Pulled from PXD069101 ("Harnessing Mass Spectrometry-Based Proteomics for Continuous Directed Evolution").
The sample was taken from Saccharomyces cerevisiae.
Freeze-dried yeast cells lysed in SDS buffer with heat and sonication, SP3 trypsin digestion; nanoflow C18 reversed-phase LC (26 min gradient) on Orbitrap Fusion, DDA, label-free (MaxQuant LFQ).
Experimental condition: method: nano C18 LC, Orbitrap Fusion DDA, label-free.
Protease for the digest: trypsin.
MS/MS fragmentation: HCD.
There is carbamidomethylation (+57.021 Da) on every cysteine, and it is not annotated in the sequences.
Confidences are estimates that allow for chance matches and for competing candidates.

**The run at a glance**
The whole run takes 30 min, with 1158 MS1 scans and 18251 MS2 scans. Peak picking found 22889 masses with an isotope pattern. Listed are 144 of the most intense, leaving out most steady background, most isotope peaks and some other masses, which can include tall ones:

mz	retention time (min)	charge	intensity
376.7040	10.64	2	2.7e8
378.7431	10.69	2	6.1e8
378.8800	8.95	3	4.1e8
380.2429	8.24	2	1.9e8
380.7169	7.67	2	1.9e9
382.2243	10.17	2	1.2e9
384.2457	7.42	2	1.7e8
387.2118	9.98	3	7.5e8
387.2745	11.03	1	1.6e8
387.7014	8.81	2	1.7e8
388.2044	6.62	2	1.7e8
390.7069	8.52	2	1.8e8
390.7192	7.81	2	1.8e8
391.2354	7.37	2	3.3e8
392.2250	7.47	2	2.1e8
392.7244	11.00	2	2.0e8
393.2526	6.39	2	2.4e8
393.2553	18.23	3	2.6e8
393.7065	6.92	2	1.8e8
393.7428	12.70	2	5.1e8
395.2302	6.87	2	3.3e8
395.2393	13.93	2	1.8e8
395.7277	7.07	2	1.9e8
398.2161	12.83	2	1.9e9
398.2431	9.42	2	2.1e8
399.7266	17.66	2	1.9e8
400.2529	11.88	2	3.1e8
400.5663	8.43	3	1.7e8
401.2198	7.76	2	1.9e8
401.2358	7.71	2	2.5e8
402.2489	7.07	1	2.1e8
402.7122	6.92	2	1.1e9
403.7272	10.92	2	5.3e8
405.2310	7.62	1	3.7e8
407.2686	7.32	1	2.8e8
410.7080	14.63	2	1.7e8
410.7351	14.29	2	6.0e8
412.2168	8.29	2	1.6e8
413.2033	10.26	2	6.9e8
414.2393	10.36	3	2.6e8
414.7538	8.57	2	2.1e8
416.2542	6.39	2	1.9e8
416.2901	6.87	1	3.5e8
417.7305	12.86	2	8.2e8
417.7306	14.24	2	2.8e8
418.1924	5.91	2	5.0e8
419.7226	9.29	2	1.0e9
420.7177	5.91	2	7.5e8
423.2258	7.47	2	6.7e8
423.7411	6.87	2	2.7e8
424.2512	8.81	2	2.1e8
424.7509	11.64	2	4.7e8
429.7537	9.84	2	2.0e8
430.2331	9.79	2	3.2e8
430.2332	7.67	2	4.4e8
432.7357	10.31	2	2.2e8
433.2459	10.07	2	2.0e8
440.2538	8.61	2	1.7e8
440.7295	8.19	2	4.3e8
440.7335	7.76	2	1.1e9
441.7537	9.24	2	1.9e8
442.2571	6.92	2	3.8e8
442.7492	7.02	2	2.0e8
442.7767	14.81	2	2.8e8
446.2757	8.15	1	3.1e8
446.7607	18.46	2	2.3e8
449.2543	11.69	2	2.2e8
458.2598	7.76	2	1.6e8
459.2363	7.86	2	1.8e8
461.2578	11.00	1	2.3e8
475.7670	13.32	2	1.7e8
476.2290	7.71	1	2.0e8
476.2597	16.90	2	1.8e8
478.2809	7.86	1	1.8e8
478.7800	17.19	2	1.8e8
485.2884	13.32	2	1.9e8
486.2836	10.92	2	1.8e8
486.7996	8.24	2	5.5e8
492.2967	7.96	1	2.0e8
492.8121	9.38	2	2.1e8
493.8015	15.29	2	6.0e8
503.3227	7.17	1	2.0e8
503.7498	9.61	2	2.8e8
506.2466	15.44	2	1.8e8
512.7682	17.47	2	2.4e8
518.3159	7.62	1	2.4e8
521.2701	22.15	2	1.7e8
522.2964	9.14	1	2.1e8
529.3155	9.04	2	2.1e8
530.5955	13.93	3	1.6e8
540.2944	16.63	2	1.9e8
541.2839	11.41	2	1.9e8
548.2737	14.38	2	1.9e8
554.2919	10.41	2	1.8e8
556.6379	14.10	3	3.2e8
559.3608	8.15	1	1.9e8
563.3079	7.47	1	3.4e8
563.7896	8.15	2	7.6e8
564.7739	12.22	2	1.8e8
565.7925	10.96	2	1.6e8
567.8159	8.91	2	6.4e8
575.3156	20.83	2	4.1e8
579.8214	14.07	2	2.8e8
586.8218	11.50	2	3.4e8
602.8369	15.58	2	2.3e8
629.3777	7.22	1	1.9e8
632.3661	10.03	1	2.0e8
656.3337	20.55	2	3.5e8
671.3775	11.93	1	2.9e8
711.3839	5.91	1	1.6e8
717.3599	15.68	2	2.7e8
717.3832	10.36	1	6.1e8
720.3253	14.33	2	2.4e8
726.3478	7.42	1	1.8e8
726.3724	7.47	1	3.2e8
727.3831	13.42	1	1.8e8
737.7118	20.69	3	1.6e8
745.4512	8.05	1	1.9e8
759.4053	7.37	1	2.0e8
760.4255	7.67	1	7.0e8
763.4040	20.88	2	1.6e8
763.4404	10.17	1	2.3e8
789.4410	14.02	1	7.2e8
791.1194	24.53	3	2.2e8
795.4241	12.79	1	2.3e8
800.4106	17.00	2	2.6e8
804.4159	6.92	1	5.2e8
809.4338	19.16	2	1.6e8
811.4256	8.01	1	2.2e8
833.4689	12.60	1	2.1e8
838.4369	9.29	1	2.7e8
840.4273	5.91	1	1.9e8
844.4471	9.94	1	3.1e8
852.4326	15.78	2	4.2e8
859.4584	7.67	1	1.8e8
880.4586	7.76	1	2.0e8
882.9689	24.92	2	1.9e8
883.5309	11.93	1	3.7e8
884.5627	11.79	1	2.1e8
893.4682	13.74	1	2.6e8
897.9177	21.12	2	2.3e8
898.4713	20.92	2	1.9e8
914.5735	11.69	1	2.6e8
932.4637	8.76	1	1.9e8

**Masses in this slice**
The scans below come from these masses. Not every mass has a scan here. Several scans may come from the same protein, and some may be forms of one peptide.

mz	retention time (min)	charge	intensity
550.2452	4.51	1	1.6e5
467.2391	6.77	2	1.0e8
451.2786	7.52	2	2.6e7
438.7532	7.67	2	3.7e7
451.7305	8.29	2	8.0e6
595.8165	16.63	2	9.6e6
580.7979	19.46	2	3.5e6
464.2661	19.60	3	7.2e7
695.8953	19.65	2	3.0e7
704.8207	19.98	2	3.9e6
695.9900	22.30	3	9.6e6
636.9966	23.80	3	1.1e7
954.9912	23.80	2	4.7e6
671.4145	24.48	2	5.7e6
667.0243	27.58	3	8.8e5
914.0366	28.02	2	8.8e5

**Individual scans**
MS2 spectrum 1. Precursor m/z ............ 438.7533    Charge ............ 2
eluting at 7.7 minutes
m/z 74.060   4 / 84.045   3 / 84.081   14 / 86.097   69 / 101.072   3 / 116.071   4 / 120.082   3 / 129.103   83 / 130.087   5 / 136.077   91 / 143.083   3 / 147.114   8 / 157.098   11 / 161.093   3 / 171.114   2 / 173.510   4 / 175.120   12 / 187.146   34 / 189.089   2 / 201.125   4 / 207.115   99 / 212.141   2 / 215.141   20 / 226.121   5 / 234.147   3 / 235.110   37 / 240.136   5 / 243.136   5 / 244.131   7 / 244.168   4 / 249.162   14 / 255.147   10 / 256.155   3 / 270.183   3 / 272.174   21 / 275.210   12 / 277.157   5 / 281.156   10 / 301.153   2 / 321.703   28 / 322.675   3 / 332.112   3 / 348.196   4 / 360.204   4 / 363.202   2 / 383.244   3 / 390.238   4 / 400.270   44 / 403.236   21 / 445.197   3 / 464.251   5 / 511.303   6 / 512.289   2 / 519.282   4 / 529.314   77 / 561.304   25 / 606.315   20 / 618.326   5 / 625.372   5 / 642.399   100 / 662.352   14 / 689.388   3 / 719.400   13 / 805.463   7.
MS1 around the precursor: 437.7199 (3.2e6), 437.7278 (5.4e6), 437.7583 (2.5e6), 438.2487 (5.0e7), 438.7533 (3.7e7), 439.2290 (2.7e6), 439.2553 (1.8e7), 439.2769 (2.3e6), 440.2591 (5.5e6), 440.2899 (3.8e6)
Interpretation: AYLEKPR (99%)
Source protein: Phospho-2-dehydro-3-deoxyheptonate aldolase, tyrosine-inhibited (ARO4, P32449) (or a close relative)
Assigned peaks: 84.045 imm(E-H2O), 84.081 imm(K-NH3), 86.097 imm(L/I), 136.077 imm(Y), 175.120 y(1), 207.115 a(2), 215.141 int. LE-CO, 235.110 b(2), 243.136 int. LE, 249.162 int. YL-CO, 255.147 y(2)-NH3, 256.155 y(4)-H2O^2, 272.174 y(2), 277.157 int. YL, 321.703 y(5)^2, 348.196 b(3), 383.244 y(3)-NH3, 400.270 y(3), 403.236 y(6)^2, 511.303 y(4)-H2O, 512.289 y(4)-NH3, 529.314 y(4), 625.372 y(5)-NH3, 642.399 y(5), 805.463 y(6)

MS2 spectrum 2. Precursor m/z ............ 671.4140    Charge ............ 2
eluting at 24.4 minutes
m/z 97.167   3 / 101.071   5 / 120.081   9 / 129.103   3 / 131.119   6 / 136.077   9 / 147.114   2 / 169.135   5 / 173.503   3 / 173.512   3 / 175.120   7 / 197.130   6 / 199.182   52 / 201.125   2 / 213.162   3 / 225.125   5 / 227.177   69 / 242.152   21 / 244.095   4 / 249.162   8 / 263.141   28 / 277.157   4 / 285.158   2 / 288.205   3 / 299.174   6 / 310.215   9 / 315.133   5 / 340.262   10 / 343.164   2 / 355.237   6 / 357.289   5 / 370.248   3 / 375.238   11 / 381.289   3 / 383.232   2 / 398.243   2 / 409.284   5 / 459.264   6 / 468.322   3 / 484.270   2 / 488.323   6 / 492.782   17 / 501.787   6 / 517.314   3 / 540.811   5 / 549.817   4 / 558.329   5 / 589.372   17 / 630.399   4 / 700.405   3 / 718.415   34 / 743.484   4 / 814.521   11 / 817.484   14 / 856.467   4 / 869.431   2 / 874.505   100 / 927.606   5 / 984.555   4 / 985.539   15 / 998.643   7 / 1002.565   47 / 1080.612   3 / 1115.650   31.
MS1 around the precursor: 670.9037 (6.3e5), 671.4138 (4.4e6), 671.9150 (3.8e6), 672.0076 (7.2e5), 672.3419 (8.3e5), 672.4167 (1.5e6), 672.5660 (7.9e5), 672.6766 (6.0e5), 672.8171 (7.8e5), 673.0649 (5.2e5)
Interpretation: LLLQGVETLSLR (99%)
Source protein: Homocysteine/cysteine synthase (MET17, P06106)
Assigned peaks: 101.071 imm(Q), 175.120 y(1), 199.182 a(2), 201.125 int. LS, 227.177 b(2), 242.152 int. LQ, 285.158 int. QGV, 288.205 y(2), 299.174 int. LQG, 340.262 b(3), 355.237 int. LLQ, 375.238 y(3), 398.243 int. LQGV, 468.322 b(4), 488.323 y(4), 492.782 y(9)-H2O^2, 501.787 y(9)^2, 549.817 y(10)-NH3^2, 558.329 y(10)^2, 589.372 y(5), 700.405 y(6)-H2O, 718.415 y(6), 817.484 y(7), 874.505 y(8), 984.555 y(9)-H2O, 985.539 y(9)-NH3, 1002.565 y(9), 1115.650 y(10)

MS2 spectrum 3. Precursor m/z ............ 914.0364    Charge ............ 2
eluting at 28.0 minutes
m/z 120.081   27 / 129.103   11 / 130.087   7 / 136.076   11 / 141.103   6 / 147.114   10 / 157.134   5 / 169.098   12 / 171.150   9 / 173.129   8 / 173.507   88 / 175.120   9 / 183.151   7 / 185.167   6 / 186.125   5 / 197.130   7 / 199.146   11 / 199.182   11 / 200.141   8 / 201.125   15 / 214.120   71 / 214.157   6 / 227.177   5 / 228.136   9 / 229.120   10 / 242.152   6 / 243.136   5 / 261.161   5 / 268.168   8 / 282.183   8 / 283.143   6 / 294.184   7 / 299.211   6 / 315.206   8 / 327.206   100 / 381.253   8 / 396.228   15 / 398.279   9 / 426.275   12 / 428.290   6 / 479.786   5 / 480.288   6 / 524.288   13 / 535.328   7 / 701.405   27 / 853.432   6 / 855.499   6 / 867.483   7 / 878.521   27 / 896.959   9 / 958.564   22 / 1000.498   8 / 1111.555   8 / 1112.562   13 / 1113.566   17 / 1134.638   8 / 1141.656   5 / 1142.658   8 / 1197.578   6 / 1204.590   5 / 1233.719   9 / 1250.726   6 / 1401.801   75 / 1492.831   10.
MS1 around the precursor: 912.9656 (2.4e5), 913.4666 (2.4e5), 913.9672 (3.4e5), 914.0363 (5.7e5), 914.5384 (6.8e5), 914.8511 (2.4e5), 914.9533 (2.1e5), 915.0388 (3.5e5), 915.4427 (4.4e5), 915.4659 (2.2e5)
Interpretation: VNLVPAVQQPFVGLAFK (99%)
Source protein: Elongation factor G, mitochondrial (MEF1, P25039)
Assigned peaks: 120.081 imm(F), 129.103 y(1)-H2O, 130.087 y(1)-NH3, 141.103 int. PA-CO, 147.114 y(1), 169.098 int. PA, 186.125 a(2), 197.130 int. VP, 200.141 int. NL-CO, 214.120 b(2), 228.136 int. NL, 242.152 int. GLA, 268.168 int. VPA, 294.184 y(2), 299.211 a(3), 327.206 b(3), 381.253 int. LVPA, 396.228 int. PAVQ, 398.279 a(4), 426.275 b(4), 524.288 int. PAVQQ, 535.328 y(5), 701.405 y(13)^2, 878.521 y(8), 1134.638 y(10), 1233.719 y(11), 1401.801 y(13)

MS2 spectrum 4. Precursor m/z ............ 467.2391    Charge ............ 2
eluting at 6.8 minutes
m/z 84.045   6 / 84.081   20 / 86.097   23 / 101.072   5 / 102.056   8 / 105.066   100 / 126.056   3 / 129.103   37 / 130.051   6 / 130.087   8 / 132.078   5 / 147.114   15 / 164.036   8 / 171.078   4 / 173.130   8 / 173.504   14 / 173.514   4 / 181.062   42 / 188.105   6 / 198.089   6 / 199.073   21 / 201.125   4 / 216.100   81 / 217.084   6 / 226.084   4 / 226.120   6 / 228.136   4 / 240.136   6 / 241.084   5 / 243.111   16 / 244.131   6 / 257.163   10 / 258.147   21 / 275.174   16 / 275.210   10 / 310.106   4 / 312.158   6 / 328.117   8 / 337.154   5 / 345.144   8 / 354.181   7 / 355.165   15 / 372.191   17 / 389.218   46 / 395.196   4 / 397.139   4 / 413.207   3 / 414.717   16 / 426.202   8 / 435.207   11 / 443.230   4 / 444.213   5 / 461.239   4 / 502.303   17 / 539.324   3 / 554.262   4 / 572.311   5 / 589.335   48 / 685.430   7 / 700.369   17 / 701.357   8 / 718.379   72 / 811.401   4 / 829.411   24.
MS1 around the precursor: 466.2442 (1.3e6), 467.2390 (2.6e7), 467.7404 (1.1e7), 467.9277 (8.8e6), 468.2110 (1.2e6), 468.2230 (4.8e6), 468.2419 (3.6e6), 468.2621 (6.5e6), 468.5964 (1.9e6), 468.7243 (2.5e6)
Interpretation: SQESINQK (99%)
Source protein: Large ribosomal subunit protein eL30 (RPL30, P14120)
Assigned peaks: 84.045 imm(E-H2O), 84.081 imm(K-NH3), 86.097 imm(L/I), 101.072 imm(Q), 102.056 imm(E), 129.103 y(1)-H2O, 130.087 y(1)-NH3, 147.114 y(1), 173.130 int. SI-CO, 188.105 a(2), 198.089 b(2)-H2O, 199.073 b(2)-NH3, 201.125 int. SI, 216.100 b(2), 217.084 int. ES, 228.136 int. IN, 243.111 int. NQ, 257.163 y(2)-H2O, 258.147 y(2)-NH3, 275.174 y(2), 328.117 b(3)-NH3, 345.144 b(3), 372.191 y(3)-NH3, 389.218 y(3), 414.717 y(7)-H2O^2, 443.230 int. SINQ, 444.213 int. ESIN, 502.303 y(4), 572.311 y(5)-NH3, 589.335 y(5), 700.369 y(6)-H2O, 701.357 y(6)-NH3, 718.379 y(6), 829.411 y(7)-NH3

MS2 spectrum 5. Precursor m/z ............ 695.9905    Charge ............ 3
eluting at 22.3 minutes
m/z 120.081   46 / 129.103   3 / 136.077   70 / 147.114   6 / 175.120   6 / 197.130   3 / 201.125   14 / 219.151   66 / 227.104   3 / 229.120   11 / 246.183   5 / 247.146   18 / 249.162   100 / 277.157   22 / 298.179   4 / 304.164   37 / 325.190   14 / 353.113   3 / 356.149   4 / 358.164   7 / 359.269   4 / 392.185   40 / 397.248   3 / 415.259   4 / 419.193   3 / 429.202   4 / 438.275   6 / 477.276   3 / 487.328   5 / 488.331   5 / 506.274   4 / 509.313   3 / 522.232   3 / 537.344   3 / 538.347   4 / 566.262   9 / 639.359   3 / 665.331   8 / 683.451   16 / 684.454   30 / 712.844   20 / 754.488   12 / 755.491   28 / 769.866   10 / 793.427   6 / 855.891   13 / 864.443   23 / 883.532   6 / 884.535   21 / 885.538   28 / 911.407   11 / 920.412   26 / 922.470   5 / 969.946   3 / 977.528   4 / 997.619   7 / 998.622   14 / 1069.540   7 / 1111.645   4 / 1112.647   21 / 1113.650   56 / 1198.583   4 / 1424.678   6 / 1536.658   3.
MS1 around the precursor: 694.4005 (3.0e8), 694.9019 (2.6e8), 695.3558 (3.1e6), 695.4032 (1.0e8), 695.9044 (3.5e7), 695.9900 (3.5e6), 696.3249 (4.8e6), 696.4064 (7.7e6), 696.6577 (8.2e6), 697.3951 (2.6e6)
Interpretation: FVEGDNPEEFEKVFDER (99%)
Source protein: Homocysteine/cysteine synthase (MET17, P06106)
Assigned peaks: 120.081 imm(F), 175.120 y(1), 219.151 a(2), 247.146 b(2), 304.164 y(2), 356.149 int. PEE, 419.193 y(3), 566.262 y(4), 665.331 y(5), 712.844 y(11)^2, 769.866 y(12)^2, 793.427 y(6), 855.891 y(14)^2, 911.407 y(15)-H2O^2, 920.412 y(15)^2, 922.470 y(7), 969.946 y(16)^2, 1069.540 y(8), 1198.583 y(9), 1424.678 y(11)

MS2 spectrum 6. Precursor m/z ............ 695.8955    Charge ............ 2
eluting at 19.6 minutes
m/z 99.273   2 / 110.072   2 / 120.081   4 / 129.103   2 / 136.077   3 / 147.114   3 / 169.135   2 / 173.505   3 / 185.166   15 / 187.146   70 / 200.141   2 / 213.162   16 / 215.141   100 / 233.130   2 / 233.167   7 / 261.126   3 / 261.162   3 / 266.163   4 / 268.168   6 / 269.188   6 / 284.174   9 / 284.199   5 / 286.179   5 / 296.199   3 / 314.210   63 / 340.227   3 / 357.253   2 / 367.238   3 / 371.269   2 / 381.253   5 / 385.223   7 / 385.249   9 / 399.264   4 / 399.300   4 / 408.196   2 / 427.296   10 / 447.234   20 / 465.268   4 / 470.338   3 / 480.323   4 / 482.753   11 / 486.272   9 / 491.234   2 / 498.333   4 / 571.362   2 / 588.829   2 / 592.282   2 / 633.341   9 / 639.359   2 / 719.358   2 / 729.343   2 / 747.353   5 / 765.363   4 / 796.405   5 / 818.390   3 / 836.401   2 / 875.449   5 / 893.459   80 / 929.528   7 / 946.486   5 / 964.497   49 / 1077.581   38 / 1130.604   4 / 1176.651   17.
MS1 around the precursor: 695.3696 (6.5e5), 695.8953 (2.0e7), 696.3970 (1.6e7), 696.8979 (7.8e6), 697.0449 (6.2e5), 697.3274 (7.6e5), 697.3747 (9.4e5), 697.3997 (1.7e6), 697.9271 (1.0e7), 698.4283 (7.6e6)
Interpretation: TLVIAPYFTTHK (99%)
Source protein: Homocysteine/cysteine synthase (MET17, P06106)
Assigned peaks: 110.072 imm(H), 120.081 imm(F), 129.103 y(1)-H2O, 136.077 imm(Y), 147.114 y(1), 185.166 int. LV-CO, 187.146 a(2), 213.162 int. LV, 215.141 b(2), 233.130 int. PY-CO, 261.126 int. PY, 266.163 y(2)-H2O, 284.174 y(2), 284.199 int. VIA, 296.199 b(3)-H2O, 314.210 b(3), 381.253 int. VIAP, 385.223 y(3), 399.300 a(4), 408.196 int. PYF, 427.296 b(4), 447.234 y(7)^2, 470.338 a(5), 480.323 b(5)-H2O, 482.753 y(8)^2, 486.272 y(4), 498.333 b(5), 588.829 y(10)^2, 633.341 y(5), 747.353 int. PYFTTH, 796.405 y(6), 875.449 y(7)-H2O, 893.459 y(7), 946.486 y(8)-H2O, 964.497 y(8), 1077.581 y(9), 1176.651 y(10)

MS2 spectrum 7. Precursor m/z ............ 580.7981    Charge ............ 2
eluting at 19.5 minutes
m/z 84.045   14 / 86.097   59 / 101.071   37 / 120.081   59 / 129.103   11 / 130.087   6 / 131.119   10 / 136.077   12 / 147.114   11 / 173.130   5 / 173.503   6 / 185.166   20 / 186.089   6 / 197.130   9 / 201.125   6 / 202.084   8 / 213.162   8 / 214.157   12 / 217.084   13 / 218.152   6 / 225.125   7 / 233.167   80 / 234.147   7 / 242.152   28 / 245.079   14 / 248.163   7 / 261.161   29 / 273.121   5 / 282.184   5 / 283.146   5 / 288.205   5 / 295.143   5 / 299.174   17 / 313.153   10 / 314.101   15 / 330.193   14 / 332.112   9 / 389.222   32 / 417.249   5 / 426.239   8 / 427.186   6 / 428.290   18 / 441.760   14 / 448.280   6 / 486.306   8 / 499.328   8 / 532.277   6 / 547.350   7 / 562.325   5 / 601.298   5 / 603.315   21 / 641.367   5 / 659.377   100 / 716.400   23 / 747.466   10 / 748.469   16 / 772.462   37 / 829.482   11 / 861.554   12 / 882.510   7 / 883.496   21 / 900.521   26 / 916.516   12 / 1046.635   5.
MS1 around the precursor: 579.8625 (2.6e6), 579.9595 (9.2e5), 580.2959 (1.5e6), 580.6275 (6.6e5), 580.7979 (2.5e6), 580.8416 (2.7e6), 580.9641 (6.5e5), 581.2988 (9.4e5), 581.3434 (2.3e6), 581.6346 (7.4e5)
Interpretation: DESLLADELR (99%)
Source protein: Glutamate decarboxylase (GAD1, Q04792)
Assigned peaks: 84.045 imm(E-H2O), 86.097 imm(L/I), 217.084 a(2), 245.079 b(2), 288.205 y(2), 314.101 b(3)-H2O, 332.112 b(3), 417.249 y(3), 427.186 b(4)-H2O, 532.277 y(4), 603.315 y(5), 716.400 y(6), 829.482 y(7), 916.516 y(8)

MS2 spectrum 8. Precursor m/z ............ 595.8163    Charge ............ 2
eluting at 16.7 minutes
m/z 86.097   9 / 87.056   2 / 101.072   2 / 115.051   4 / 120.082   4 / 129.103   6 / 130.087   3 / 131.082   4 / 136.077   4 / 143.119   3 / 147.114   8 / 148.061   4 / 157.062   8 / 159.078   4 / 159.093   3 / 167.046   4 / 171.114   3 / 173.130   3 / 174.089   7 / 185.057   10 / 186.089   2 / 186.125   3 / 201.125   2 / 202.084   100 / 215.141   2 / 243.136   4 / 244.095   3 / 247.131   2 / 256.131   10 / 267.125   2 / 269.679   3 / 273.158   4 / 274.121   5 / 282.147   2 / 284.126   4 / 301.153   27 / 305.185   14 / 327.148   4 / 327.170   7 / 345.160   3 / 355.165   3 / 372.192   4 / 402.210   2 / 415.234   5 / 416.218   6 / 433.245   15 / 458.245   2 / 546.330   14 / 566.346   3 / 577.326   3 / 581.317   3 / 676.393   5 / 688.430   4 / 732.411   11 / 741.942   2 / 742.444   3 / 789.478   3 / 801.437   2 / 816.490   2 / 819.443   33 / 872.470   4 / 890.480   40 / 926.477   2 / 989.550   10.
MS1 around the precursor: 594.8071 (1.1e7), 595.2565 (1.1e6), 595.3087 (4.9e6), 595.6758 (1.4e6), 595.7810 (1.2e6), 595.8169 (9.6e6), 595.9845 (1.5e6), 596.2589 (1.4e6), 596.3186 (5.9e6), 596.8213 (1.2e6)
Interpretation: SNVASWIQGTK (99%)
Source protein: a variant or close relative of Riboflavin synthase (RIB5, P38145)
Assigned peaks: 86.097 imm(L/I), 87.056 imm(N), 101.072 imm(Q), 129.103 y(1)-H2O, 130.087 y(1)-NH3, 131.082 int. AS-CO, 143.119 int. VA-CO, 147.114 y(1), 159.078 int. AS, 159.093 imm(W), 171.114 int. VA, 174.089 a(2), 185.057 b(2)-NH3, 186.089 int. QG, 202.084 b(2), 273.158 a(3), 274.121 int. SW, 284.126 b(3)-NH3, 301.153 b(3), 305.185 y(3), 327.148 int. ASW-H2O, 345.160 int. ASW, 355.165 b(4)-NH3, 372.192 b(4), 415.234 y(4)-H2O, 416.218 y(4)-NH3, 433.245 y(4), 458.245 int. ASWI, 546.330 y(5), 732.411 y(6), 801.437 y(7)-H2O, 819.443 y(7), 872.470 y(8)-H2O, 890.480 y(8), 989.550 y(9)

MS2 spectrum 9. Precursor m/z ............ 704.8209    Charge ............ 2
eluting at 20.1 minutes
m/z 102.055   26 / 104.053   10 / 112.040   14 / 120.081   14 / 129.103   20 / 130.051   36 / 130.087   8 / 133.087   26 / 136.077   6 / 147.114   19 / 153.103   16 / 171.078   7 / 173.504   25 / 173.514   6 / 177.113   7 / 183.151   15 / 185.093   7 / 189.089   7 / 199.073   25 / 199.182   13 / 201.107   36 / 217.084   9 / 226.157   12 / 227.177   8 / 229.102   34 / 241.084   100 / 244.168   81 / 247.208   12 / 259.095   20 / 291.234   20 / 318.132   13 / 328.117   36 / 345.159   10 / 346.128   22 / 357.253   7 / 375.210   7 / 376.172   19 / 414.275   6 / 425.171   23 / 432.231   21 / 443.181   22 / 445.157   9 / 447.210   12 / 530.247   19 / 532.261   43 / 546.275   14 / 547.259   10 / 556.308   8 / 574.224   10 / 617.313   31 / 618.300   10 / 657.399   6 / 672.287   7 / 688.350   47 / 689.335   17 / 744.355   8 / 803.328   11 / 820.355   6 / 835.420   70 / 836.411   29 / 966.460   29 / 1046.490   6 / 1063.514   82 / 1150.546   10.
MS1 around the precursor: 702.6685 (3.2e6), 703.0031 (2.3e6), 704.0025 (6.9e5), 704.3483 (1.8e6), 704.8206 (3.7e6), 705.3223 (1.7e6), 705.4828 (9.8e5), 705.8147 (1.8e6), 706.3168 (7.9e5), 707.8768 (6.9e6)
Interpretation: [Acetyl]-SESPMFAANGMPK (99%)
Source protein: Phospho-2-dehydro-3-deoxyheptonate aldolase, tyrosine-inhibited (ARO4, P32449)
Assigned peaks: 102.055 a(1), 104.053 imm(M), 120.081 imm(F), 129.103 y(1)-H2O, 130.051 b(1), 130.087 y(1)-NH3, 147.114 y(1), 185.093 int. SP, 189.089 int. ES-CO, 199.073 int. ES-H2O, 201.107 int. PM-CO, 217.084 int. ES, 226.157 y(2)-H2O, 229.102 int. PM, 241.084 b(2)-H2O, 244.168 y(2), 259.095 b(2), 318.132 a(3), 328.117 b(3)-H2O, 346.128 b(3), 375.210 y(3), 376.172 int. PMF, 425.171 b(4)-H2O, 432.231 y(4), 443.181 b(4), 447.210 int. PMFA, 532.261 y(10)^2, 546.275 y(5), 574.224 b(5), 617.313 y(6), 688.350 y(7), 835.420 y(8), 966.460 y(9), 1046.490 y(10)-NH3, 1063.514 y(10), 1150.546 y(11)

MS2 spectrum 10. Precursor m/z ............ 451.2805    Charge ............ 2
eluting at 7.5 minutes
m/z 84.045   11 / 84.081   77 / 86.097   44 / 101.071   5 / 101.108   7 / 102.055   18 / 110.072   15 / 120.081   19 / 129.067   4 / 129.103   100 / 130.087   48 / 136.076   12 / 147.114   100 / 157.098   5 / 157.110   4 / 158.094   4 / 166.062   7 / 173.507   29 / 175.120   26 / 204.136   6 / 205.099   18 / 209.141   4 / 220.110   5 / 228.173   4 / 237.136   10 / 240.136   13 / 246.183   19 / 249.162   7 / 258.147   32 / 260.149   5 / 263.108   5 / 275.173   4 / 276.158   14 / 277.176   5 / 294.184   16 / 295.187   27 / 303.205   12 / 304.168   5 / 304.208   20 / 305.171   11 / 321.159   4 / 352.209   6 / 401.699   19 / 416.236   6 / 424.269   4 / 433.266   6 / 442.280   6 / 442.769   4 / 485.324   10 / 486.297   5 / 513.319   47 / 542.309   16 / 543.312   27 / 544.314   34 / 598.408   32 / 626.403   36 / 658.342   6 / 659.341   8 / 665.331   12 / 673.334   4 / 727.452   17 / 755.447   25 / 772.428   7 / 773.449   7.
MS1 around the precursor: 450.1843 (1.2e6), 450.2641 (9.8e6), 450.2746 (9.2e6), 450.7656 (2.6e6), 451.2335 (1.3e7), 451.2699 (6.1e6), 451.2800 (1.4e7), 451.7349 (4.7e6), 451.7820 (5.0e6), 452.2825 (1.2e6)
Interpretation: KQQKLEK (55%) / RIATAIEK (15%)
Source protein: DNA primase large subunit (PRI2, P20457), if the peptide is right
Assigned peaks for the first candidate: 84.045 imm(E-H2O), 84.081 imm(K-NH3), 86.097 imm(L/I), 101.071 imm(Q), 101.108 a(1), 102.055 imm(E), 129.103 y(1)-H2O, 130.087 y(1)-NH3, 147.114 y(1), 240.136 b(2)-NH3, 258.147 y(2)-H2O, 276.158 y(2), 442.280 precursor-H2O^2, 442.769 precursor-NH3^2, 485.324 a(4), 513.319 b(4), 598.408 a(5), 626.403 b(5), 727.452 a(6), 755.447 b(6)

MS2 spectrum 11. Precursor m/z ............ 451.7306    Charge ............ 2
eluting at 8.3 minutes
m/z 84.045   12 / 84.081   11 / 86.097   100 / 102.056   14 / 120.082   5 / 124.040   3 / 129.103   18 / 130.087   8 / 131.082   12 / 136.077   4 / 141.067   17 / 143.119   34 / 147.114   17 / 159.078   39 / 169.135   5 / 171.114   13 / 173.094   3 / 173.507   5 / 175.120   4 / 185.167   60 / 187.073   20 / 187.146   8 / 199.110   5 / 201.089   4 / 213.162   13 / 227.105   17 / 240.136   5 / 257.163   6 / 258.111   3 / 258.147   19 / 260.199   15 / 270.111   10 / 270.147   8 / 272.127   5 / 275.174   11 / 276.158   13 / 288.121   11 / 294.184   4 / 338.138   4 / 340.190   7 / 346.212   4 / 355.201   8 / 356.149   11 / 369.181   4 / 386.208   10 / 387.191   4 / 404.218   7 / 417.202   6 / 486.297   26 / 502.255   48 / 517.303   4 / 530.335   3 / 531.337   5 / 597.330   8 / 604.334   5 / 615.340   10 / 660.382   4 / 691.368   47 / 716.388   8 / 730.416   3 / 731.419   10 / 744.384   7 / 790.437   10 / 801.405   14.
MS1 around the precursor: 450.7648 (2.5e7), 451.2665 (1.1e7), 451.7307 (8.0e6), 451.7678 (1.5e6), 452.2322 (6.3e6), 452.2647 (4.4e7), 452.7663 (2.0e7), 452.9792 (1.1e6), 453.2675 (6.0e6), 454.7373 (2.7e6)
Interpretation: TGEEPELK (99%)
Source protein: Phenylalanine--tRNA ligase beta subunit (FRS1, P15624)
Assigned peaks: 84.045 imm(E-H2O), 84.081 imm(K-NH3), 86.097 imm(L/I), 102.056 imm(E), 129.103 y(1)-H2O, 130.087 y(1)-NH3, 131.082 a(2), 141.067 b(2)-H2O, 147.114 y(1), 159.078 b(2), 260.199 y(2), 270.111 b(3)-H2O, 288.121 b(3), 338.138 int. EEP-H2O, 340.190 int. PEL, 356.149 int. EEP, 486.297 y(4), 597.330 y(5)-H2O, 615.340 y(5), 744.384 y(6), 801.405 y(7)
Probably co-isolated: IVSSIEQK (2+), giving 213.162 b(2), 275.174 y(2), 404.218 y(3), 517.303 y(4), 604.334 y(5), 691.368 y(6), 790.437 y(7)

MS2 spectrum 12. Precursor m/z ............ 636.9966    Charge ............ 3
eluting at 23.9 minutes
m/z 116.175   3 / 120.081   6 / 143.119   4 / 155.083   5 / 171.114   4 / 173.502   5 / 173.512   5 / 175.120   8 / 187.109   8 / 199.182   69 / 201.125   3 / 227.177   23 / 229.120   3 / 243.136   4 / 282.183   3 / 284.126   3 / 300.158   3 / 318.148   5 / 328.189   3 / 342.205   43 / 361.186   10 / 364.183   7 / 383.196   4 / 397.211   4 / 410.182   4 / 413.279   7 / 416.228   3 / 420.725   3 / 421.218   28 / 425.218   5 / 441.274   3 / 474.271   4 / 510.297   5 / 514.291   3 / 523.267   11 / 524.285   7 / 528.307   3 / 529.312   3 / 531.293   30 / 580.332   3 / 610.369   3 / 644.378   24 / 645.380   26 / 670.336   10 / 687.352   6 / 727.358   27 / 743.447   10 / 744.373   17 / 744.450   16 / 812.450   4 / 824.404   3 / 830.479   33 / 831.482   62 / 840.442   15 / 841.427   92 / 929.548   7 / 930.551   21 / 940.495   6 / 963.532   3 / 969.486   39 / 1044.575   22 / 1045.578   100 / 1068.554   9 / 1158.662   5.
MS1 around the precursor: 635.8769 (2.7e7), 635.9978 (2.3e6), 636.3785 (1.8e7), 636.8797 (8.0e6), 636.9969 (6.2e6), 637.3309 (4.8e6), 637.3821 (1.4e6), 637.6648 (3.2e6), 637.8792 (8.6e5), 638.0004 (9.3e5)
Interpretation: HGSQLFGLEVPGYVYSR (99%)
Source protein: Homocysteine/cysteine synthase (MET17, P06106)
Assigned peaks: 120.081 imm(F), 175.120 y(1), 300.158 int. GLE, 318.148 int. PGY, 342.205 int. LEV, 364.183 b(7)^2, 383.196 int. EVPG, 410.182 b(4), 420.725 b(8)^2, 421.218 y(7)^2, 425.218 y(3), 523.267 b(5), 524.285 y(4), 670.336 b(6), 687.352 y(5), 727.358 b(7), 744.373 y(6), 812.450 a(8), 840.442 b(8), 841.427 y(7), 940.495 y(8), 969.486 b(9), 1068.554 b(10)

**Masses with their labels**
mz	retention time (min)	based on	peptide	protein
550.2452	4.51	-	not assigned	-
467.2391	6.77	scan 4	SQESINQK	RPL30
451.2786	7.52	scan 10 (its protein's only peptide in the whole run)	KQQKLEK (uncertain)	PRI2, if the peptide is right (rests on one peptide)
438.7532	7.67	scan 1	AYLEKPR	ARO4 (or a close relative)
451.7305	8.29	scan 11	TGEEPELK	FRS1
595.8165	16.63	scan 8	SNVASWIQGTK	a variant or close relative of RIB5
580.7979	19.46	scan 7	DESLLADELR	GAD1
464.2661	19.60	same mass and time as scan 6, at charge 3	TLVIAPYFTTHK	MET17
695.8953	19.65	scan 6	TLVIAPYFTTHK	MET17
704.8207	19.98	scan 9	[Acetyl]-SESPMFAANGMPK	ARO4
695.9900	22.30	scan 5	FVEGDNPEEFEKVFDER	MET17
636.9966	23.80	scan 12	HGSQLFGLEVPGYVYSR	MET17
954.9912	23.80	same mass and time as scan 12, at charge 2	HGSQLFGLEVPGYVYSR	MET17
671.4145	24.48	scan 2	LLLQGVETLSLR	MET17
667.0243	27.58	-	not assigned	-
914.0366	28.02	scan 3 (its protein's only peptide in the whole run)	VNLVPAVQQPFVGLAFK	MEF1 (rests on one peptide)

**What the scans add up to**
- Scans 1 and 9: 2 peptides of Phospho-2-dehydro-3-deoxyheptonate aldolase, tyrosine-inhibited (ARO4, P32449). These scans cover residues 2-14 and 108-114 of its 370 residues. 1 of the peptides could also come from a close relative.
- Scans 2, 5, 6 and 12: 4 peptides of Homocysteine/cysteine synthase (MET17, P06106). These scans cover residues 42-58, 131-147, 284-295 and 387-398 of its 444 residues.